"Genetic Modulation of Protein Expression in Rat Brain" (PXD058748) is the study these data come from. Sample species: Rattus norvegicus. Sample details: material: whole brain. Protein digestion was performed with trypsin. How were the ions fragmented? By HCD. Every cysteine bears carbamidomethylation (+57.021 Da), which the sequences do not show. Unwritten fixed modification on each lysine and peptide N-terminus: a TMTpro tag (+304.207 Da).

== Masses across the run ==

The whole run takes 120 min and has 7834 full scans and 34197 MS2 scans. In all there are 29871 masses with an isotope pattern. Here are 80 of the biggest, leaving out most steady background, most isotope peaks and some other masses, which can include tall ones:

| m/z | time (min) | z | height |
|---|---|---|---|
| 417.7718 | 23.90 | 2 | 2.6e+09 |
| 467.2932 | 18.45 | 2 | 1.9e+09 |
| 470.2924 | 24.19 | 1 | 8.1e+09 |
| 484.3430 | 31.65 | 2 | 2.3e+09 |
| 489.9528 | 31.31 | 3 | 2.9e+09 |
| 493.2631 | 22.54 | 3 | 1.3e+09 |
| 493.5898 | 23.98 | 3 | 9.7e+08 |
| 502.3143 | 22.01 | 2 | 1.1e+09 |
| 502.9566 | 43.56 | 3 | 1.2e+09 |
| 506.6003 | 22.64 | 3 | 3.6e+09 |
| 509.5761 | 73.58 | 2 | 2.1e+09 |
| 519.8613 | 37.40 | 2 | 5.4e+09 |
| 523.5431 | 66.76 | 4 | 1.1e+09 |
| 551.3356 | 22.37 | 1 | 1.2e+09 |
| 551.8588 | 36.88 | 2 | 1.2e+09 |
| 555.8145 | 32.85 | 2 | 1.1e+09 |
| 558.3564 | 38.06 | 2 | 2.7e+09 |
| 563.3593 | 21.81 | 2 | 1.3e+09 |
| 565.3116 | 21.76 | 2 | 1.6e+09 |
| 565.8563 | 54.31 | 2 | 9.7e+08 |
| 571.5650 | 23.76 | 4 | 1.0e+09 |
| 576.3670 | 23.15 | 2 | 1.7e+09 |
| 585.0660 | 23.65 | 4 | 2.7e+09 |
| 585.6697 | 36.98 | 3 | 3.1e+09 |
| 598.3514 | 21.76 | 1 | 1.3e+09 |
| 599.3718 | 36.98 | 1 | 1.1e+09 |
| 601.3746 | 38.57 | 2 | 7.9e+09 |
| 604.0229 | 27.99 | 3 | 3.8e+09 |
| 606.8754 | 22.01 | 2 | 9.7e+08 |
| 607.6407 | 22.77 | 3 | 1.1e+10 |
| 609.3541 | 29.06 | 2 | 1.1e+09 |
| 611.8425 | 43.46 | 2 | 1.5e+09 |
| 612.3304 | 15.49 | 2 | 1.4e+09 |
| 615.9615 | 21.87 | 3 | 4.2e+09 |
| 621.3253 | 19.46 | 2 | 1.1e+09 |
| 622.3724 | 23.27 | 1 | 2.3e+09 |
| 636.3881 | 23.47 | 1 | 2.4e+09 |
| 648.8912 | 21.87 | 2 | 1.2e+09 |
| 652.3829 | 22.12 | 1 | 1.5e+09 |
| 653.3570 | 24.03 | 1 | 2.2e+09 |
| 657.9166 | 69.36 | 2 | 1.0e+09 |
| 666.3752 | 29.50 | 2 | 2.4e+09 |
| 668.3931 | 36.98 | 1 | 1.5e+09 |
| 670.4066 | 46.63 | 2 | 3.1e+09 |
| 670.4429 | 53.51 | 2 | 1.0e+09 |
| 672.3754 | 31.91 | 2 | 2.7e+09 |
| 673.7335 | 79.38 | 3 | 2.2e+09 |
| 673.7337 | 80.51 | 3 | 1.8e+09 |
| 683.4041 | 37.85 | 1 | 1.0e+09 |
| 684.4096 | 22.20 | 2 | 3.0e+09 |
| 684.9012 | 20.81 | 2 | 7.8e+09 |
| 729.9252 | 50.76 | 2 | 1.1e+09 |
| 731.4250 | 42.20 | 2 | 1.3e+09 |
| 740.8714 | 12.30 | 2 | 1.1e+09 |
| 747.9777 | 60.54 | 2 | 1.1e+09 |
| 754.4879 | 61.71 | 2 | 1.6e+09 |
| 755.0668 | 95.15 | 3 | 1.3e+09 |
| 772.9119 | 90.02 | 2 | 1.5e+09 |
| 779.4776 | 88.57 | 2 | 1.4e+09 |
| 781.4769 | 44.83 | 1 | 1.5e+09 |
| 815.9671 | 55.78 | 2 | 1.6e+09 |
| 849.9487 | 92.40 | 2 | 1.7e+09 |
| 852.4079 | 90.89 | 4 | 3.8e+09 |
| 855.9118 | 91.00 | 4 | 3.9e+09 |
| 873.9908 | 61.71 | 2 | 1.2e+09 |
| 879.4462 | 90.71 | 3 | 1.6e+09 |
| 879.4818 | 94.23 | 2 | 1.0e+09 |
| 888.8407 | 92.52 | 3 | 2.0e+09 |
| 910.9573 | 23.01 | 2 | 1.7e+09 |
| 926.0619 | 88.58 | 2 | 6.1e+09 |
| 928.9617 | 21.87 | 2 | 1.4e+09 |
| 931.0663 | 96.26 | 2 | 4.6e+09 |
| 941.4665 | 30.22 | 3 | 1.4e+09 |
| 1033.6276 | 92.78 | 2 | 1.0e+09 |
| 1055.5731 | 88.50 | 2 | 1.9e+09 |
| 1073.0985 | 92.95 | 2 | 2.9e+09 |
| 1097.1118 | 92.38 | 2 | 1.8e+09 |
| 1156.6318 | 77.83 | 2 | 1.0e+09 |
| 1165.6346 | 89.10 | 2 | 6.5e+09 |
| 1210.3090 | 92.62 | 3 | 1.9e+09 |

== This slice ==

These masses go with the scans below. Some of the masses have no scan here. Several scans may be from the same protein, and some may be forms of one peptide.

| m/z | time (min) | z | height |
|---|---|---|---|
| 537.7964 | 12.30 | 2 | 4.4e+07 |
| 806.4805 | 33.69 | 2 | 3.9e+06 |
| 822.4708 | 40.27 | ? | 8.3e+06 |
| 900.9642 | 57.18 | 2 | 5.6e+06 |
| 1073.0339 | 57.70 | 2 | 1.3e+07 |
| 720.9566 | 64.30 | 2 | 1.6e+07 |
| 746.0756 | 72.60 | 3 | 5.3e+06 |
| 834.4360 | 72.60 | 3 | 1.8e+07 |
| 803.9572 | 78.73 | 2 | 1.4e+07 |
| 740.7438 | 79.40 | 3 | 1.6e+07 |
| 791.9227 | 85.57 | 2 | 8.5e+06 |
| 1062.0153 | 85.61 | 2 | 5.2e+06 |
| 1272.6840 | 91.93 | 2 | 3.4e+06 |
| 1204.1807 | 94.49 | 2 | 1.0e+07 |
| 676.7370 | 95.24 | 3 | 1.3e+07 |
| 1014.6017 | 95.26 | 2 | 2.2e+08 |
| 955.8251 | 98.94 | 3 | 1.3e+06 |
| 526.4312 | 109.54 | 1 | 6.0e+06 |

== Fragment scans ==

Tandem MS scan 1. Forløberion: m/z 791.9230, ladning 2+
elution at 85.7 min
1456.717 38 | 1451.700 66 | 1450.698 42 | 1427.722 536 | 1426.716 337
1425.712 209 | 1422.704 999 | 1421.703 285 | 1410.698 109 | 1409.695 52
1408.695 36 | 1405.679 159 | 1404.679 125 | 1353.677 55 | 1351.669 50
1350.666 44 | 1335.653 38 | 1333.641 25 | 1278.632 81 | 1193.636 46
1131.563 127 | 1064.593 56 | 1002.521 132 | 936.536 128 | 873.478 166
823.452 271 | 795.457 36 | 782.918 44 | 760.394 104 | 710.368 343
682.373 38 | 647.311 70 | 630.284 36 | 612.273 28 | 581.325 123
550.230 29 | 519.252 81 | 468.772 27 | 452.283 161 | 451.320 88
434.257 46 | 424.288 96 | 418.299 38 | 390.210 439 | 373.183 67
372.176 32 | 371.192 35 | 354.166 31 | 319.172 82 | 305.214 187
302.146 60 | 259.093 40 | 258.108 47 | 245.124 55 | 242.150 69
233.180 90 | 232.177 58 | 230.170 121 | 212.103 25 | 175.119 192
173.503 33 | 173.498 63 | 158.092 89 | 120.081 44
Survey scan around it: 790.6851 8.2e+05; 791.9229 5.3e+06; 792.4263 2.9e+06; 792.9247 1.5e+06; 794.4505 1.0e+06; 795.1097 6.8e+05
Top candidate: FEEILQEAGSR, probability 0.99
Protein: Anion exchange protein 2 (Slc4a2, P23347)
Peak labels:
| m/z | ion |
|---|---|
| 120.081 | Imm-F |
| 158.092 | y1-NH3 |
| 175.119 | y1 |
| 242.150 | int(LQ) |
| 245.124 | y2-NH3 |
| 258.108 | int(QE) |
| 259.093 | int(EE) |
| 302.146 | y3-NH3 |
| 305.214 | whole tag |
| 319.172 | y3 |
| 354.166 | int(EEI-H2O) |
| 371.192 | int(LQE) |
| 372.176 | int(EEI) |
| 373.183 | y4-NH3 |
| 390.210 | y4 |
| 424.288 | a1 |
| 452.283 | b1 |
| 519.252 | y5 |
| 581.325 | b2 |
| 630.284 | y6-NH3 |
| 647.311 | y6 |
| 682.373 | a3 |
| 710.368 | b3 |
| 760.394 | y7 |
| 782.918 | prec-H2O(2+) |
| 795.457 | a4 |
| 823.452 | b4 |
| 873.478 | y8 |
| 936.536 | b5 |
| 1002.521 | y9 |
| 1064.593 | b6 |
| 1131.563 | y10 |
| 1193.636 | b7 |

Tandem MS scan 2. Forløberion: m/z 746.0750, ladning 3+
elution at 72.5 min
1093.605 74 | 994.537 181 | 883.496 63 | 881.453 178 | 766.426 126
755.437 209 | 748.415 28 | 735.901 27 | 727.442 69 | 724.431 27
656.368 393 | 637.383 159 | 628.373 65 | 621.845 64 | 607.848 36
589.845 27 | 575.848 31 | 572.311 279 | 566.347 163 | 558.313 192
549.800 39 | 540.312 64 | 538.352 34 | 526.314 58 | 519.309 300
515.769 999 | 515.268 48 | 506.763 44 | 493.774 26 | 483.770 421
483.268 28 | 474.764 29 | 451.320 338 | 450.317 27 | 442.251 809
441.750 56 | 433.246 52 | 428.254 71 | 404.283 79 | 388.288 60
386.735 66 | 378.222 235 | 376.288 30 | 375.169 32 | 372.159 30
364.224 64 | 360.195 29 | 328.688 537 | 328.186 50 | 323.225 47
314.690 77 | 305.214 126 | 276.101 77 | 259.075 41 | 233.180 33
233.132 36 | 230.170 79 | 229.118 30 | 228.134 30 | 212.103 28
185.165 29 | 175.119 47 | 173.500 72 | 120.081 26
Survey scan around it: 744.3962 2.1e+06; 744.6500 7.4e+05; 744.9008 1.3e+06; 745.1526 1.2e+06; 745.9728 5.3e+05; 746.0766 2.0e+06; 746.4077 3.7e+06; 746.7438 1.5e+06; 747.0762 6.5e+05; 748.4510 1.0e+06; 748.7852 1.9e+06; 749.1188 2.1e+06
Top candidate: VDHVQM(ox)IVLDEADK, probability 0.99
Protein: Probable ATP-dependent RNA helicase DDX6 (Ddx6, D3ZD73)
Peak labels:
| m/z | ion |
|---|---|
| 228.134 | int(VQ) |
| 229.118 | int(LD) |
| 276.101 | int(QM(ox)) |
| 305.214 | whole tag |
| 328.186 | int(VLD) |
| 328.688 | b3(2+) |
| 360.195 | int(M(ox)IV) |
| 375.169 | int(VQM(ox)) |
| 376.288 | a1 |
| 378.222 | b4(2+) |
| 404.283 | b1 |
| 433.246 | b5-H2O(2+) |
| 442.251 | b5(2+) |
| 451.320 | y1 |
| 506.763 | b6-H2O(2+) |
| 515.769 | b6(2+) |
| 519.309 | b2 |
| 566.347 | y2 |
| 572.311 | b7(2+) |
| 621.845 | b8(2+) |
| 628.373 | a3 |
| 637.383 | y3 |
| 656.368 | b3 |
| 727.442 | a4 |
| 735.901 | b10(2+) |
| 748.415 | y4-H2O |
| 755.437 | b4 |
| 766.426 | y4 |
| 881.453 | y5 |
| 883.496 | b5 |
| 994.537 | y6 |
| 1093.605 | y7 |

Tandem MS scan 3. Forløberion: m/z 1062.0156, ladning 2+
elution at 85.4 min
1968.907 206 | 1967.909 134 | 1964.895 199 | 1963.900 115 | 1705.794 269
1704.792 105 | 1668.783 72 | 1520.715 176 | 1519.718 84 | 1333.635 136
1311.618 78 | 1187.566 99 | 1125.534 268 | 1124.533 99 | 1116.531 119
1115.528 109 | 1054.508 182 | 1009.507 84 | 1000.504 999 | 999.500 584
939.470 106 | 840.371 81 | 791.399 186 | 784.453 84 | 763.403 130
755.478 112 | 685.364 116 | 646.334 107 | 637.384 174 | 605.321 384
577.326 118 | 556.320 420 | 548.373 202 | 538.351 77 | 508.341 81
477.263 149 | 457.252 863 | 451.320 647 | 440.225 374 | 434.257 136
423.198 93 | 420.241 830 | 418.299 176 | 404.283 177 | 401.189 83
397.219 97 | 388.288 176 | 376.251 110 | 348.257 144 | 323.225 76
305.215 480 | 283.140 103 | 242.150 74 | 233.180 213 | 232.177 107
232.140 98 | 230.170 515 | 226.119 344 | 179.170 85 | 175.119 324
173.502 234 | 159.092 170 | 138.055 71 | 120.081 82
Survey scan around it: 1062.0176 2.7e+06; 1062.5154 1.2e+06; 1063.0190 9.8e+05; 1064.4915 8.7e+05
Top candidate: DGQWFADWQEVPQGR, probability 0.99
Protein: tRNA (cytosine(34)-C(5))-methyltransferase (Nsun2, D4A3S8)
Peak labels:
| m/z | ion |
|---|---|
| 120.081 | Imm-F |
| 159.092 | Imm-W |
| 175.119 | y1 |
| 232.140 | y2 |
| 283.140 | int(PQG) |
| 305.215 | whole tag |
| 420.241 | b1 |
| 440.225 | y4-NH3 |
| 457.252 | y4 |
| 477.263 | b2 |
| 556.320 | y5 |
| 577.326 | a3 |
| 605.321 | b3 |
| 685.364 | y6 |
| 763.403 | a4 |
| 791.399 | b4 |
| 999.500 | y8 |
| 1009.507 | b6 |
| 1124.533 | b7 |

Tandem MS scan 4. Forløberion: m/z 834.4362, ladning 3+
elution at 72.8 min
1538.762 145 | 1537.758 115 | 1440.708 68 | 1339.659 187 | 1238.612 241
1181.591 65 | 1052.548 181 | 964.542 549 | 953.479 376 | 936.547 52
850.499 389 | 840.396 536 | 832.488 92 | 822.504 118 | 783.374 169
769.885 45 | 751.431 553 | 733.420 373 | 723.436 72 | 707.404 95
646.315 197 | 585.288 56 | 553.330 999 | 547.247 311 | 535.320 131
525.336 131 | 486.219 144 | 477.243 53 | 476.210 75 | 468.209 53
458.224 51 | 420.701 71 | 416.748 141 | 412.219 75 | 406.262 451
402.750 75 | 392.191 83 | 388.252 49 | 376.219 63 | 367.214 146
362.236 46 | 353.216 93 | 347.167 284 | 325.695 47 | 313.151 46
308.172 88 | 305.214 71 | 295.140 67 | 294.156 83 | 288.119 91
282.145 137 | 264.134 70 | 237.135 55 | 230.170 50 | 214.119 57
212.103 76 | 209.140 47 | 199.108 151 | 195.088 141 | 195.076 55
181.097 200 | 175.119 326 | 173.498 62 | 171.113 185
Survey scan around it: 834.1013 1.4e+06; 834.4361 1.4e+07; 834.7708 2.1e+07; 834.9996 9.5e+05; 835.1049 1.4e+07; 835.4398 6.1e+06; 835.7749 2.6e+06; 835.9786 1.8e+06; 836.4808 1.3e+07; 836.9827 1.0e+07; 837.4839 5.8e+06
Top candidate: TFPTVNPTTGEVIGHVAEGDR, probability 0.99
Protein: Aldehyde dehydrogenase X, mitochondrial (Aldh1b1, Q66HF8)
Peak labels:
| m/z | ion |
|---|---|
| 171.113 | int(IG) |
| 175.119 | y1 |
| 181.097 | int(PT-H2O) |
| 195.088 | int(GH) |
| 199.108 | int(PT) |
| 209.140 | int(HV-CO) |
| 212.103 | int(NP) |
| 214.119 | int(VN) |
| 237.135 | int(HV) |
| 288.119 | int(TGE) |
| 294.156 | int(GHV) |
| 295.140 | int(NPT-H2O) |
| 305.214 | whole tag |
| 308.172 | int(IGH) |
| 313.151 | int(NPT) |
| 347.167 | y3 |
| 392.191 | y7(2+) |
| 406.262 | b1 |
| 412.219 | int(PTVN) |
| 420.701 | y8(2+) |
| 476.210 | y4 |
| 477.243 | y9(2+) |
| 486.219 | int(PTTGE) |
| 525.336 | a2 |
| 535.320 | b2-H2O |
| 547.247 | y5 |
| 553.330 | b2 |
| 585.288 | int(PTTGEV) |
| 646.315 | y6 |
| 723.436 | a4 |
| 733.420 | b4-H2O |
| 751.431 | b4 |
| 783.374 | y7 |
| 822.504 | a5 |
| 832.488 | b5-H2O |
| 840.396 | y8 |
| 850.499 | b5 |
| 936.547 | a6 |
| 953.479 | y9 |
| 964.542 | b6 |
| 1052.548 | y10 |
| 1181.591 | y11 |
| 1238.612 | y12 |
| 1339.659 | y13 |
| 1440.708 | y14 |
| 1537.758 | y15 |
| 1538.762 | y15 isotope |

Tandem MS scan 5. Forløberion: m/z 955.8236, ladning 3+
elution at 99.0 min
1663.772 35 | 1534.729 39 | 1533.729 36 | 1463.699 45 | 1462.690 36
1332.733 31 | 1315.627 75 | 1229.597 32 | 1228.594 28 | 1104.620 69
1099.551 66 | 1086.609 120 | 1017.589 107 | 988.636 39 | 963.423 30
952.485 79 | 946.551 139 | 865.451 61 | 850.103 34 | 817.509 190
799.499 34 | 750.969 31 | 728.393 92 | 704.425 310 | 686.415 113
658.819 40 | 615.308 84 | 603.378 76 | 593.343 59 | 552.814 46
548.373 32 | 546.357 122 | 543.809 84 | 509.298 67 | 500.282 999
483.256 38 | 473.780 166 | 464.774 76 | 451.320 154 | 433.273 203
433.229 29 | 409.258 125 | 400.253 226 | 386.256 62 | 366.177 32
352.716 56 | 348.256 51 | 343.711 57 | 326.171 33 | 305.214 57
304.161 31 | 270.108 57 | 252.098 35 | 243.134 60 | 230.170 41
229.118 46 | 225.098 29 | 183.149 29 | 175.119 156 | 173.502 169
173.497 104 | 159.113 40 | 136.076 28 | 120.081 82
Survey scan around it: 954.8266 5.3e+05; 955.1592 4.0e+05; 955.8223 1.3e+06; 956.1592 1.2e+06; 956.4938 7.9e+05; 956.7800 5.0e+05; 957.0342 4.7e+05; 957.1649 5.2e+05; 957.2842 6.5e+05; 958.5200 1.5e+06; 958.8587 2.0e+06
Top candidate: QIGTIEASVEAFSEFSHLDPVER, probability 0.99
Protein: AT hook containing transcription factor 1 (Ahctf1, A0A0G2K160)
Peak labels:
| m/z | ion |
|---|---|
| 120.081 | Imm-F |
| 175.119 | y1 |
| 225.098 | int(SH) |
| 229.118 | int(VE) |
| 243.134 | int(IE) |
| 304.161 | y2 |
| 305.214 | whole tag |
| 326.171 | int(LDP) |
| 366.177 | int(HLD) |
| 433.229 | y7(2+) |
| 433.273 | b1 |
| 483.256 | y4-NH3 |
| 500.282 | y4 |
| 546.357 | b2 |
| 603.378 | b3 |
| 615.308 | y5 |
| 686.415 | b4-H2O |
| 704.425 | b4 |
| 728.393 | y6 |
| 799.499 | b5-H2O |
| 817.509 | b5 |
| 865.451 | y7 |
| 946.551 | b6 |
| 952.485 | y8 |
| 1017.589 | b7 |
| 1086.609 | b8-H2O |
| 1099.551 | y9 |
| 1104.620 | b8 |
| 1228.594 | y10 |
| 1229.597 | y10 isotope |
| 1315.627 | y11 |
| 1332.733 | b10 |
| 1462.690 | y12 |
| 1463.699 | y12 isotope |
| 1533.729 | y13 |
| 1534.729 | y13 isotope |

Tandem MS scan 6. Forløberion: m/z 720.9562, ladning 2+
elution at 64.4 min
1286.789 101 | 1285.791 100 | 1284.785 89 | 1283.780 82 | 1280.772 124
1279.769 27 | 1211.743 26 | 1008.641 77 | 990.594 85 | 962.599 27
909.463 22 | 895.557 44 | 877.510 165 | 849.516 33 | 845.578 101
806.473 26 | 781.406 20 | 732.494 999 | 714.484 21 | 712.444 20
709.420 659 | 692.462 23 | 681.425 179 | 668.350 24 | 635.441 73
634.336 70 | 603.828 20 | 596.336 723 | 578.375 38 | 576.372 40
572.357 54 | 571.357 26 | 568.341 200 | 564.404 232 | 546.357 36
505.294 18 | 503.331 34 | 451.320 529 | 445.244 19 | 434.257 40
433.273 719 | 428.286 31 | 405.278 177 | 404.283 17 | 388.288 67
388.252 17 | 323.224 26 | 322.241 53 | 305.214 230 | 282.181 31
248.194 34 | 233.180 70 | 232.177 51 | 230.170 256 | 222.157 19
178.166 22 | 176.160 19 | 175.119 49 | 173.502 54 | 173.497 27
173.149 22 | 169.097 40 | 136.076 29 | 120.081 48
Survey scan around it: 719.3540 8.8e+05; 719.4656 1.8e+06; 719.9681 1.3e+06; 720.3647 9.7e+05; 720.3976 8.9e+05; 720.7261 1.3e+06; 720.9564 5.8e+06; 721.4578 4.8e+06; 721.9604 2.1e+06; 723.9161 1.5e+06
Top candidate: QYLPAIK, probability 0.99
Protein: Fibrinogen alpha chain (Fga, P06399)
Peak labels:
| m/z | ion |
|---|---|
| 136.076 | Imm-Y |
| 169.097 | int(PA) |
| 282.181 | int(LPA) |
| 305.214 | whole tag |
| 405.278 | a1 |
| 433.273 | b1 |
| 445.244 | int(YLPA) |
| 451.320 | y1 |
| 564.404 | y2 |
| 568.341 | a2 |
| 596.336 | b2 |
| 635.441 | y3 |
| 681.425 | a3 |
| 709.420 | b3 |
| 712.444 | prec-NH3(2+) |
| 714.484 | y4-H2O |
| 732.494 | y4 |
| 806.473 | b4 |
| 845.578 | y5 |
| 849.516 | a5 |
| 877.510 | b5 |
| 962.599 | a6 |
| 990.594 | b6 |
| 1008.641 | y6 |

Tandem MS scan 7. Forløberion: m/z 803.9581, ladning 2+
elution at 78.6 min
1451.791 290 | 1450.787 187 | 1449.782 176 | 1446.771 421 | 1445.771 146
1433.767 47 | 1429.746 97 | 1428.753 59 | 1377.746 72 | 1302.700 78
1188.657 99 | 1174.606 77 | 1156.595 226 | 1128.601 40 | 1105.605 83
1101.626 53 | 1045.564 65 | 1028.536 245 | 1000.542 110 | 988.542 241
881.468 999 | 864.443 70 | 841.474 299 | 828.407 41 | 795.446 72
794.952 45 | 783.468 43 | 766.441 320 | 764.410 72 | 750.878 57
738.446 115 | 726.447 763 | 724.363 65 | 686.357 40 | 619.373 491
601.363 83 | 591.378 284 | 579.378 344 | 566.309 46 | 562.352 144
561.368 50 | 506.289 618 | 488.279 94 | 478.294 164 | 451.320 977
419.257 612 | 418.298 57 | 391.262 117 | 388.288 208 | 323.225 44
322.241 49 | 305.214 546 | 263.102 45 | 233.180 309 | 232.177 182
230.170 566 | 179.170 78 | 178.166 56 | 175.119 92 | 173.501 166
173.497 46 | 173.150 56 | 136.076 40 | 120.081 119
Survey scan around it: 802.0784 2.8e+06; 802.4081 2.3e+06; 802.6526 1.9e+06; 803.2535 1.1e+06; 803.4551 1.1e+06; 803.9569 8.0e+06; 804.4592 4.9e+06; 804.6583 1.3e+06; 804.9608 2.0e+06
Top candidate: NSLFDFQK, probability 0.99
Protein: Fibrinogen alpha chain (Fga, P06399)
Peak labels:
| m/z | ion |
|---|---|
| 120.081 | Imm-F |
| 263.102 | int(FD) |
| 305.214 | whole tag |
| 391.262 | a1 |
| 419.257 | b1 |
| 451.320 | y1 |
| 478.294 | a2 |
| 488.279 | b2-H2O |
| 506.289 | b2 |
| 561.368 | y2-H2O |
| 562.352 | y2-NH3 |
| 579.378 | y2 |
| 591.378 | a3 |
| 601.363 | b3-H2O |
| 619.373 | b3 |
| 726.447 | y3 |
| 738.446 | a4 |
| 766.441 | b4 |
| 794.952 | prec-H2O(2+) |
| 795.446 | prec-NH3(2+) |
| 841.474 | y4 |
| 864.443 | b5-NH3 |
| 881.468 | b5 |
| 988.542 | y5 |
| 1000.542 | a6 |
| 1028.536 | b6 |
| 1101.626 | y6 |
| 1128.601 | a7 |
| 1156.595 | b7 |
| 1188.657 | y7 |

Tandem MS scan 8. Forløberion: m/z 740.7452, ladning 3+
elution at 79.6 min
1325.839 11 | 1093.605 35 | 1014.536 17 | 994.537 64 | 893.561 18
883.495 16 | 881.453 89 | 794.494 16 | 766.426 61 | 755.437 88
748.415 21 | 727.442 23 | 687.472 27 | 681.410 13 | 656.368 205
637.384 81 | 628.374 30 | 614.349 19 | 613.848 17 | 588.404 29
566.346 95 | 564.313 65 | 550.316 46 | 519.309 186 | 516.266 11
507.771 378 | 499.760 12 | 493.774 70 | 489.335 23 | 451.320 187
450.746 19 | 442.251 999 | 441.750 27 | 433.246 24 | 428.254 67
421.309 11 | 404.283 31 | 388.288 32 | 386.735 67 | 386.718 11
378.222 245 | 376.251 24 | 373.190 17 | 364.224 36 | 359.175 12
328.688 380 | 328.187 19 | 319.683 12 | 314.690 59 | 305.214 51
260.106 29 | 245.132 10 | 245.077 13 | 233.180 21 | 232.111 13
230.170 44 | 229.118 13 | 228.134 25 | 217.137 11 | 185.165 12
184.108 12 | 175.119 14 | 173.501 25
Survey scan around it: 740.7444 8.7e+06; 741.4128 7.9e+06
Relative to scan 2, this peptide measures about 15.99 Da lighter. Shared peaks include scan 2's b5(2+), y1, y2, y3, y4, y5, y6 and y7. Moved by the same mass, divided by the ion's charge: that scan's b6(2+) to 507.771, b7(2+) to 564.313, b8(2+) to 613.848.
Top candidate: VDHVQMIVLDEADK, probability 0.99
Protein: Probable ATP-dependent RNA helicase DDX6 (Ddx6, D3ZD73)
Peak labels:
| m/z | ion |
|---|---|
| 217.137 | int(MI-CO) |
| 228.134 | int(VQ) |
| 229.118 | int(LD) |
| 232.111 | int(QM-CO) |
| 245.077 | int(DE) |
| 245.132 | int(MI) |
| 260.106 | int(QM) |
| 305.214 | whole tag |
| 319.683 | b3-H2O(2+) |
| 328.187 | int(VLD) |
| 328.688 | b3(2+) |
| 359.175 | int(VQM) |
| 373.190 | int(QMI) |
| 378.222 | b4(2+) |
| 404.283 | b1 |
| 433.246 | b5-H2O(2+) |
| 442.251 | b5(2+) |
| 451.320 | y1 |
| 507.771 | b6(2+) |
| 519.309 | b2 |
| 564.313 | b7(2+) |
| 566.346 | y2 |
| 613.848 | b8(2+) |
| 614.349 | b8(2+) isotope |
| 628.374 | a3 |
| 637.384 | y3 |
| 656.368 | b3 |
| 727.442 | a4 |
| 748.415 | y4-H2O |
| 755.437 | b4 |
| 766.426 | y4 |
| 881.453 | y5 |
| 883.495 | b5 |
| 994.537 | y6 |
| 1014.536 | b6 |
| 1093.605 | y7 |

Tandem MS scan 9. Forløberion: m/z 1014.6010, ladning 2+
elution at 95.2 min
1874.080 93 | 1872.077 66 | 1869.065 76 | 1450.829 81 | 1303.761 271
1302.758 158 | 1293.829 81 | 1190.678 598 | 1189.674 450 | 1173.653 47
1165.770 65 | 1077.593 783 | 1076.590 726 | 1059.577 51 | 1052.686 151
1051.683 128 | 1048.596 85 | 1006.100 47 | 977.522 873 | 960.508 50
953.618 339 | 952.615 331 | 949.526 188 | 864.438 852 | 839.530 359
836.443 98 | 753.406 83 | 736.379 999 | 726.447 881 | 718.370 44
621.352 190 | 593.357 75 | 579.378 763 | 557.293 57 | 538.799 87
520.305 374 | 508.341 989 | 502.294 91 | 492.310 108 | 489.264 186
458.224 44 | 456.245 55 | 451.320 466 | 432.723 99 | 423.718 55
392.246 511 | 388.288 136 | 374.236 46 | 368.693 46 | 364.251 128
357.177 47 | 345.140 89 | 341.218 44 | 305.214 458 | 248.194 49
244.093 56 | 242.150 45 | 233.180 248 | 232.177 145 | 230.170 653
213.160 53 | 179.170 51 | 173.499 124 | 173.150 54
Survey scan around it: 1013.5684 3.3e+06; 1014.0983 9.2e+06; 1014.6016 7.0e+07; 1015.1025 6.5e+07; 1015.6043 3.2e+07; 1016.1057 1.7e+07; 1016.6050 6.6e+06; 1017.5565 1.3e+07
Top candidate: SQTDQLVLIFAGK, probability 0.99
Protein: Ubiquilin 2 (Ubqln2, D4AA63)
Peak labels:
| m/z | ion |
|---|---|
| 213.160 | int(LV) |
| 242.150 | int(QL) |
| 244.093 | int(DQ) |
| 305.214 | whole tag |
| 341.218 | int(QLV) |
| 345.140 | int(QTD) |
| 357.177 | int(DQL) |
| 364.251 | a1 |
| 392.246 | b1 |
| 451.320 | y1 |
| 456.245 | int(DQLV) |
| 458.224 | int(TDQL) |
| 492.310 | a2 |
| 502.294 | b2-H2O |
| 508.341 | y2 |
| 520.305 | b2 |
| 579.378 | y3 |
| 593.357 | a3 |
| 621.352 | b3 |
| 718.370 | b4-H2O |
| 726.447 | y4 |
| 736.379 | b4 |
| 836.443 | a5 |
| 839.530 | y5 |
| 864.438 | b5 |
| 949.526 | a6 |
| 952.615 | y6 |
| 953.618 | y6 isotope |
| 977.522 | b6 |
| 1048.596 | a7 |
| 1051.683 | y7 |
| 1052.686 | y7 isotope |
| 1076.590 | b7 |
| 1077.593 | b7 isotope |
| 1189.674 | b8 |
| 1190.678 | b8 isotope |
| 1302.758 | b9 |

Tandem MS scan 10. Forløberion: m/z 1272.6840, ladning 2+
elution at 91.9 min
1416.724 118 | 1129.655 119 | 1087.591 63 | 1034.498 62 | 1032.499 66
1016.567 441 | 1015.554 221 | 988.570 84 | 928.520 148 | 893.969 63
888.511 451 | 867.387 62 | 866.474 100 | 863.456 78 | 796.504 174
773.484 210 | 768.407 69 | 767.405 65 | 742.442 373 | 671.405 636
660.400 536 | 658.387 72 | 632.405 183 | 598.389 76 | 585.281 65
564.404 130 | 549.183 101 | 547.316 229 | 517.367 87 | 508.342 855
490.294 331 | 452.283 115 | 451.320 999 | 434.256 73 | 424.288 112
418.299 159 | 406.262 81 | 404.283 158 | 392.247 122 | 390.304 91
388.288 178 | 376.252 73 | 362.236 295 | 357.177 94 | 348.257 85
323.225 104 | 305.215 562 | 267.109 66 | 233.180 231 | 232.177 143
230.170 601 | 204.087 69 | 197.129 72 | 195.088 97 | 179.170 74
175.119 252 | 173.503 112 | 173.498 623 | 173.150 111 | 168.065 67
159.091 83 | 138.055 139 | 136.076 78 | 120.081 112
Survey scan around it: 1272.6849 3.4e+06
Top candidate: GQGLLDQISNQASWAYGK, probability 0.99
Protein: SEC14 domain and spectrin repeat-containing protein 1 (Sestd1, B5DFL9)
Peak labels:
| m/z | ion |
|---|---|
| 136.076 | Imm-Y |
| 159.091 | Imm-W |
| 305.215 | whole tag |
| 357.177 | int(LDQ) |
| 362.236 | b1 |
| 451.320 | y1 |
| 490.294 | b2 |
| 508.342 | y2 |
| 547.316 | b3 |
| 632.405 | a4 |
| 660.400 | b4 |
| 671.405 | y3 |
| 742.442 | y4 |
| 773.484 | b5 |
| 888.511 | b6 |
| 928.520 | y5 |
| 988.570 | a7 |
| 1015.554 | y6 |
| 1016.567 | b7 |
| 1129.655 | b8 |

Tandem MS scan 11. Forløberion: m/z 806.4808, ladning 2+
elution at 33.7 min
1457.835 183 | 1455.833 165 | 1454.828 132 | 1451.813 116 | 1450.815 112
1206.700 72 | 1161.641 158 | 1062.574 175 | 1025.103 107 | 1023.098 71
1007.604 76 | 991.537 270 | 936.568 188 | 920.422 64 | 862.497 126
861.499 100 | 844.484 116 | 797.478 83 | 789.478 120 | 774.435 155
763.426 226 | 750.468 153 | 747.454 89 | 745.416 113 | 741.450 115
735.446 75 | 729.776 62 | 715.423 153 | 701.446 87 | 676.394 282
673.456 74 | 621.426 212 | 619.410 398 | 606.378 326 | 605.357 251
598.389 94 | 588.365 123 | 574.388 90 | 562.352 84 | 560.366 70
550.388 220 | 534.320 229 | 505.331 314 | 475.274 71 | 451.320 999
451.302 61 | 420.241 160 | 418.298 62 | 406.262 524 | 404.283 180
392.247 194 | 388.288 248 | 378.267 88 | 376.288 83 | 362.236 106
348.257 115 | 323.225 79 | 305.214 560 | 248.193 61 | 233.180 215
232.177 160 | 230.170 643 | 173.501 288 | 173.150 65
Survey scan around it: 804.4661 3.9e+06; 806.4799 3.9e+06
Top candidate: TQAASVEAVK, probability 0.99
Protein: DNA polymerase delta subunit 2 (Pold2, Q6AXY4)
Peak labels:
| m/z | ion |
|---|---|
| 305.214 | whole tag |
| 378.267 | a1 |
| 406.262 | b1 |
| 451.320 | y1 |
| 534.320 | b2 |
| 550.388 | y2 |
| 605.357 | b3 |
| 621.426 | y3 |
| 676.394 | b4 |
| 745.416 | b5-H2O |
| 750.468 | y4 |
| 763.426 | b5 |
| 797.478 | prec-H2O(2+) |
| 844.484 | b6-H2O |
| 862.497 | b6 |
| 936.568 | y6 |
| 991.537 | b7 |
| 1007.604 | y7 |
| 1062.574 | b8 |
| 1161.641 | b9 |
| 1206.700 | y9 |

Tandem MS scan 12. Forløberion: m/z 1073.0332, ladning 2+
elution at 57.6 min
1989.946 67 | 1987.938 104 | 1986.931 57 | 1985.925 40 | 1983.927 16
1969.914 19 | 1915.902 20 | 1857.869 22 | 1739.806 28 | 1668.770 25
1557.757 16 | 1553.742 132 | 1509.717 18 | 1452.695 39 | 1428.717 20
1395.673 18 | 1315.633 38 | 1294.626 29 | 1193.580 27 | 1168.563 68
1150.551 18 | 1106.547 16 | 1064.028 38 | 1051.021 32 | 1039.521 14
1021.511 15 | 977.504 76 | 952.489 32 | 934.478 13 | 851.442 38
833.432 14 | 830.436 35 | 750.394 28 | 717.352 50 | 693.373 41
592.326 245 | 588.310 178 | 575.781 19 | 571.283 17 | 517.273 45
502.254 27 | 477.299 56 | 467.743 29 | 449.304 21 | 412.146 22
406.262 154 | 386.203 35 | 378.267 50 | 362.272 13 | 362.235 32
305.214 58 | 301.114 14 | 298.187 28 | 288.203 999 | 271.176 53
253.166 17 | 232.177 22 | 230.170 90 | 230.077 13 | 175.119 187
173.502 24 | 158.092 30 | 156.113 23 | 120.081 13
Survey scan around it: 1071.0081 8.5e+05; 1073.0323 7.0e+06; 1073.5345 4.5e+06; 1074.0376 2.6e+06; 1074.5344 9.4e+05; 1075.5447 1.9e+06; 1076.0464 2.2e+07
Top candidate: TADTGTTSEFIEAGGDIR, probability 0.99
Protein: Fibrinogen alpha chain (Fga, P06399)
Peak labels:
| m/z | ion |
|---|---|
| 120.081 | Imm-F |
| 158.092 | y1-NH3 |
| 175.119 | y1 |
| 230.077 | int(GGD) |
| 271.176 | y2-NH3 |
| 288.203 | y2 |
| 301.114 | int(AGGD) |
| 305.214 | whole tag |
| 378.267 | a1 |
| 386.203 | y3-NH3 |
| 406.262 | b1 |
| 449.304 | a2 |
| 477.299 | b2 |
| 517.273 | y5 |
| 571.283 | y6-NH3 |
| 588.310 | y6 |
| 592.326 | b3 |
| 693.373 | b4 |
| 717.352 | y7 |
| 750.394 | b5 |
| 830.436 | y8 |
| 833.432 | b6-H2O |
| 851.442 | b6 |
| 934.478 | b7-H2O |
| 952.489 | b7 |
| 977.504 | y9 |
| 1021.511 | b8-H2O |
| 1039.521 | b8 |
| 1064.028 | prec-H2O(2+) |
| 1106.547 | y10 |
| 1150.551 | b9-H2O |
| 1168.563 | b9 |
| 1193.580 | y11 |
| 1294.626 | y12 |
| 1315.633 | b10 |
| 1395.673 | y13 |
| 1428.717 | b11 |
| 1452.695 | y14 |
| 1553.742 | y15 |
| 1557.757 | b12 |
| 1668.770 | y16 |
| 1739.806 | y17 |
| 1857.869 | b16 |

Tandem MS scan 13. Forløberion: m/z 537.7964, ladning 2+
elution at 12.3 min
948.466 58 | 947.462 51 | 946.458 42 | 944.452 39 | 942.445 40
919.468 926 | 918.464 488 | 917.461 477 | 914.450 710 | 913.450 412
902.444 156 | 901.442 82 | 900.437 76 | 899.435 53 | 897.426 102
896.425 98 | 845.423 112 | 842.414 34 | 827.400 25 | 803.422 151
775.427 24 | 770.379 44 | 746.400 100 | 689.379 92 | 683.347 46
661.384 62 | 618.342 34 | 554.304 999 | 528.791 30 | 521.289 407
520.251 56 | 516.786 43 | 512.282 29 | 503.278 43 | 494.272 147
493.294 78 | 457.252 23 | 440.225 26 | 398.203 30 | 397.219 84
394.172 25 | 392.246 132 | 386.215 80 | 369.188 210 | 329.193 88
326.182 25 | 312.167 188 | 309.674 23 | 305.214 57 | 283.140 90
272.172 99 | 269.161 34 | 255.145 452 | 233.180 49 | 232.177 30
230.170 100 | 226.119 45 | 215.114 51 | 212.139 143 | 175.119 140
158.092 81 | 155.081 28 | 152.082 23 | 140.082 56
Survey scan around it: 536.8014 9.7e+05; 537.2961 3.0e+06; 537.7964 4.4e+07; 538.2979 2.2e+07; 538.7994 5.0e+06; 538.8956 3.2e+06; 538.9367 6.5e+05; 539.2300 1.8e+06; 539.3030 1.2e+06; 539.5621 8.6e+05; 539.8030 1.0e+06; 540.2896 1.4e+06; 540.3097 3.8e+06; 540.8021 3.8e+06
Top candidate: SEPANPR, probability 0.99
Protein: Transmembrane protein 200B (Tmem200b, A0A8I6AB26)
Peak labels:
| m/z | ion |
|---|---|
| 158.092 | y1-NH3 |
| 175.119 | y1 |
| 255.145 | y2-NH3 |
| 272.172 | y2 |
| 283.140 | int(PAN) |
| 305.214 | whole tag |
| 369.188 | y3-NH3 |
| 386.215 | y3 |
| 392.246 | b1 |
| 440.225 | y4-NH3 |
| 457.252 | y4 |
| 493.294 | a2 |
| 503.278 | b2-H2O |
| 521.289 | b2 |
| 528.791 | prec-H2O(2+) |
| 554.304 | y5 |
| 618.342 | b3 |
| 661.384 | a4 |
| 683.347 | y6 |
| 689.379 | b4 |
| 775.427 | a5 |
| 803.422 | b5 |

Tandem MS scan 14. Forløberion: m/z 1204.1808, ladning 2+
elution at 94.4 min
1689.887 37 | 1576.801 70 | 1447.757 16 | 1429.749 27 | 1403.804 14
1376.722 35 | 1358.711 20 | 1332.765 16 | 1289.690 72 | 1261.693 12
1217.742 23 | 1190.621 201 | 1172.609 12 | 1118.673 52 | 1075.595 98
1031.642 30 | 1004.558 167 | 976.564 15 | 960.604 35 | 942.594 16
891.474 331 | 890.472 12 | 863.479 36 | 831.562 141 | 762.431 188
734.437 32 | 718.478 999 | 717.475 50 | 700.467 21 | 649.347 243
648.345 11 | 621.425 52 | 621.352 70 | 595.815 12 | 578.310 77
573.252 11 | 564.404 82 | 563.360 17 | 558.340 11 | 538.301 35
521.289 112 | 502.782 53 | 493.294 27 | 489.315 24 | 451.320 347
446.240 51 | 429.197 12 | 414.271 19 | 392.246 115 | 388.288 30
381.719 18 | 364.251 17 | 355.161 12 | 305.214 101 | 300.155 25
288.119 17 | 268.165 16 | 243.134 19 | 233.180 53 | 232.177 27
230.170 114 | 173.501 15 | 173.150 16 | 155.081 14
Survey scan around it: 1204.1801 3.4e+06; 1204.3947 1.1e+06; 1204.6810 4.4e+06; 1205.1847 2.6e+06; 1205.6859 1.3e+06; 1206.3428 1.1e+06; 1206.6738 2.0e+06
Top candidate: SEGALELADVSAELPGLK, probability 0.99
Protein: tRNA (cytosine(34)-C(5))-methyltransferase (Nsun2, D4A3S8)
Peak labels:
| m/z | ion |
|---|---|
| 155.081 | int(PG) |
| 243.134 | int(LE) |
| 268.165 | int(LPG) |
| 288.119 | int(SAE) |
| 300.155 | int(LAD) |
| 305.214 | whole tag |
| 364.251 | a1 |
| 392.246 | b1 |
| 429.197 | int(ELAD) |
| 451.320 | y1 |
| 493.294 | a2 |
| 521.289 | b2 |
| 564.404 | y2 |
| 578.310 | b3 |
| 621.352 | a4 |
| 621.425 | y3 |
| 649.347 | b4 |
| 700.467 | y4-H2O |
| 718.478 | y4 |
| 734.437 | a5 |
| 762.431 | b5 |
| 831.562 | y5 |
| 863.479 | a6 |
| 891.474 | b6 |
| 942.594 | y6-H2O |
| 960.604 | y6 |
| 976.564 | a7 |
| 1004.558 | b7 |
| 1031.642 | y7 |
| 1075.595 | b8 |
| 1118.673 | y8 |
| 1172.609 | b9-H2O |
| 1190.621 | b9 |
| 1217.742 | y9 |
| 1261.693 | a10 |
| 1289.690 | b10 |
| 1332.765 | y10 |
| 1358.711 | b11-H2O |
| 1376.722 | b11 |
| 1403.804 | y11 |
| 1429.749 | b12-H2O |
| 1447.757 | b12 |
| 1576.801 | b13 |
| 1689.887 | b14 |

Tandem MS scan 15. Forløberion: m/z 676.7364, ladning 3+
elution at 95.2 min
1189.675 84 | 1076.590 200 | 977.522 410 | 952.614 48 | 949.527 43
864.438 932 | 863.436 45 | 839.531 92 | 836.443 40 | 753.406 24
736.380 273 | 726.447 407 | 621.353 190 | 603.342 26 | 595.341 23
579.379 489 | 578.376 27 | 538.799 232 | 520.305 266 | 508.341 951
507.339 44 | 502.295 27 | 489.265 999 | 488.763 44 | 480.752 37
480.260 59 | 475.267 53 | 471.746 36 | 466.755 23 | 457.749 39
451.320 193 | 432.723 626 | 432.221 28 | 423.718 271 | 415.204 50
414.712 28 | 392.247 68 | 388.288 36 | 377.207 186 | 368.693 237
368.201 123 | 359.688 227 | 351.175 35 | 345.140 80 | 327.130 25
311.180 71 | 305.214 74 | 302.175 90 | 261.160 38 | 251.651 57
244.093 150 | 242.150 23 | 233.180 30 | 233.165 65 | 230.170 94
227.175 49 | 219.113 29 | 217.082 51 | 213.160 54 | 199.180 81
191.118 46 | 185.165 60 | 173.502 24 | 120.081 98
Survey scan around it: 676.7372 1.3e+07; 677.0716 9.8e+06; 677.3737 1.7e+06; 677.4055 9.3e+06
The same neutral mass as scan 9, at another charge and at about the same time. Shared peaks include that scan's b7, b8, y1, y2, y3, y4, y5 and y6.
Top candidate: SQTDQLVLIFAGK, probability 0.99
Protein: Ubiquilin 2 (Ubqln2, D4AA63)
Peak labels:
| m/z | ion |
|---|---|
| 120.081 | Imm-F |
| 185.165 | int(LV-CO) |
| 191.118 | int(FA-CO) |
| 199.180 | int(LI-CO) |
| 213.160 | int(LV) |
| 217.082 | int(TD) |
| 219.113 | int(FA) |
| 227.175 | int(LI) |
| 233.165 | int(IF-CO) |
| 242.150 | int(QL) |
| 244.093 | int(DQ) |
| 261.160 | int(IF) |
| 305.214 | whole tag |
| 327.130 | int(QTD-H2O) |
| 345.140 | int(QTD) |
| 392.247 | b1 |
| 451.320 | y1 |
| 502.295 | b2-H2O |
| 508.341 | y2 |
| 520.305 | b2 |
| 579.379 | y3 |
| 603.342 | b3-H2O |
| 621.353 | b3 |
| 726.447 | y4 |
| 736.380 | b4 |
| 836.443 | a5 |
| 839.531 | y5 |
| 864.438 | b5 |
| 949.527 | a6 |
| 952.614 | y6 |
| 977.522 | b6 |
| 1076.590 | b7 |
| 1189.675 | b8 |

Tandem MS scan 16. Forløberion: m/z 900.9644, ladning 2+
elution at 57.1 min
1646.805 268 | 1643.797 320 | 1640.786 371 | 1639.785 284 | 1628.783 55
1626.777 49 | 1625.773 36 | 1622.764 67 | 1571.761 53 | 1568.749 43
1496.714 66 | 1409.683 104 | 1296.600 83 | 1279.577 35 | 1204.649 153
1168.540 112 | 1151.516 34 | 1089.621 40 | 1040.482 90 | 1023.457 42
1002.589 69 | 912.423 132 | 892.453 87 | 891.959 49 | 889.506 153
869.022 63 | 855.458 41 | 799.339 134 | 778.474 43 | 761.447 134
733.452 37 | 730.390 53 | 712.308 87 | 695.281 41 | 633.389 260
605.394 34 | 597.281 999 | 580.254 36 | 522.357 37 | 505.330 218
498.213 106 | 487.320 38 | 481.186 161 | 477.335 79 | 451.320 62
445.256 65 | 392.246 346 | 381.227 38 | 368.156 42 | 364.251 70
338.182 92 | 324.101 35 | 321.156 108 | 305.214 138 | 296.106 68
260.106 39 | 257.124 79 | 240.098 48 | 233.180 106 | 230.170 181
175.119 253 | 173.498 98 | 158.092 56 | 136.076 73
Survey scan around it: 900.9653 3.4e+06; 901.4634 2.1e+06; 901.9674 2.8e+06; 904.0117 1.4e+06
Top candidate: SLQQQLSDVCYR, probability 0.99
Protein: SEC14 domain and spectrin repeat-containing protein 1 (Sestd1, B5DFL9)
Peak labels:
| m/z | ion |
|---|---|
| 136.076 | Imm-Y |
| 158.092 | y1-NH3 |
| 175.119 | y1 |
| 257.124 | int(QQ) |
| 260.106 | int(VC) |
| 296.106 | int(CY-CO) |
| 305.214 | whole tag |
| 321.156 | y2-NH3 |
| 324.101 | int(CY) |
| 338.182 | y2 |
| 364.251 | a1 |
| 392.246 | b1 |
| 477.335 | a2 |
| 481.186 | y3-NH3 |
| 487.320 | b2-H2O |
| 498.213 | y3 |
| 505.330 | b2 |
| 580.254 | y4-NH3 |
| 597.281 | y4 |
| 605.394 | a3 |
| 633.389 | b3 |
| 695.281 | y5-NH3 |
| 712.308 | y5 |
| 733.452 | a4 |
| 761.447 | b4 |
| 799.339 | y6 |
| 889.506 | b5 |
| 891.959 | prec-H2O(2+) |
| 892.453 | prec-NH3(2+) |
| 912.423 | y7 |
| 1002.589 | b6 |
| 1023.457 | y8-NH3 |
| 1040.482 | y8 |
| 1089.621 | b7 |
| 1151.516 | y9-NH3 |
| 1168.540 | y9 |
| 1204.649 | b8 |
| 1279.577 | y10-NH3 |
| 1296.600 | y10 |
| 1409.683 | y11 |

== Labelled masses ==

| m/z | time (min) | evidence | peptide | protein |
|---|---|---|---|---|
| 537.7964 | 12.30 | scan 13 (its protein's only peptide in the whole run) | SEPANPR | Tmem200b (rests on one peptide) |
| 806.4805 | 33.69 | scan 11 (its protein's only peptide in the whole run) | TQAASVEAVK | Pold2 (rests on one peptide) |
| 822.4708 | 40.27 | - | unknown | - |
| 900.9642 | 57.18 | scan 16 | SLQQQLSDVCYR | Sestd1 |
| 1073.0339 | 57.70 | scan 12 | TADTGTTSEFIEAGGDIR | Fga |
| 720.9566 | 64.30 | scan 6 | QYLPAIK | Fga |
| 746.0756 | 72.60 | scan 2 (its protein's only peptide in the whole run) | VDHVQM(ox)IVLDEADK | Ddx6 (rests on one peptide) |
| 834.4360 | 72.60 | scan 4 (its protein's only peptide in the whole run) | TFPTVNPTTGEVIGHVAEGDR | Aldh1b1 (rests on one peptide) |
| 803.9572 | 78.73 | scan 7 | NSLFDFQK | Fga |
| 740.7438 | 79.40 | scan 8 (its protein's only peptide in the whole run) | VDHVQMIVLDEADK | Ddx6 (rests on one peptide) |
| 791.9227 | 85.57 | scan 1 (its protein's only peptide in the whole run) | FEEILQEAGSR | Slc4a2 (rests on one peptide) |
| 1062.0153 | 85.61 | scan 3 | DGQWFADWQEVPQGR | Nsun2 |
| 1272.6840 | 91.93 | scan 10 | GQGLLDQISNQASWAYGK | Sestd1 |
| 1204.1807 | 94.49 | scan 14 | SEGALELADVSAELPGLK | Nsun2 |
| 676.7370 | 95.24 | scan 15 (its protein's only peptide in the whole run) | SQTDQLVLIFAGK | Ubqln2 (rests on one peptide) |
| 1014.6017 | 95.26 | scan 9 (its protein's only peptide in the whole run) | SQTDQLVLIFAGK | Ubqln2 (rests on one peptide) |
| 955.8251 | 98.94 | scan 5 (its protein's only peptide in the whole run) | QIGTIEASVEAFSEFSHLDPVER | Ahctf1 (rests on one peptide) |
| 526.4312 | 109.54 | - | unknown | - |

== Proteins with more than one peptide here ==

- Scans 3 and 14: 2 peptides of tRNA (cytosine(34)-C(5))-methyltransferase (Nsun2, D4A3S8). These scans cover residues 364-381 and 395-409 of its 782 residues.
- Scans 6, 7 and 12: 3 peptides of Fibrinogen alpha chain (Fga, P06399). These scans cover residues 19-36, 91-98 and 220-226 of its 782 residues.
- Scans 10 and 16: 2 peptides of SEC14 domain and spectrin repeat-containing protein 1 (Sestd1, B5DFL9). These scans cover residues 354-365 and 438-455 of its 696 residues.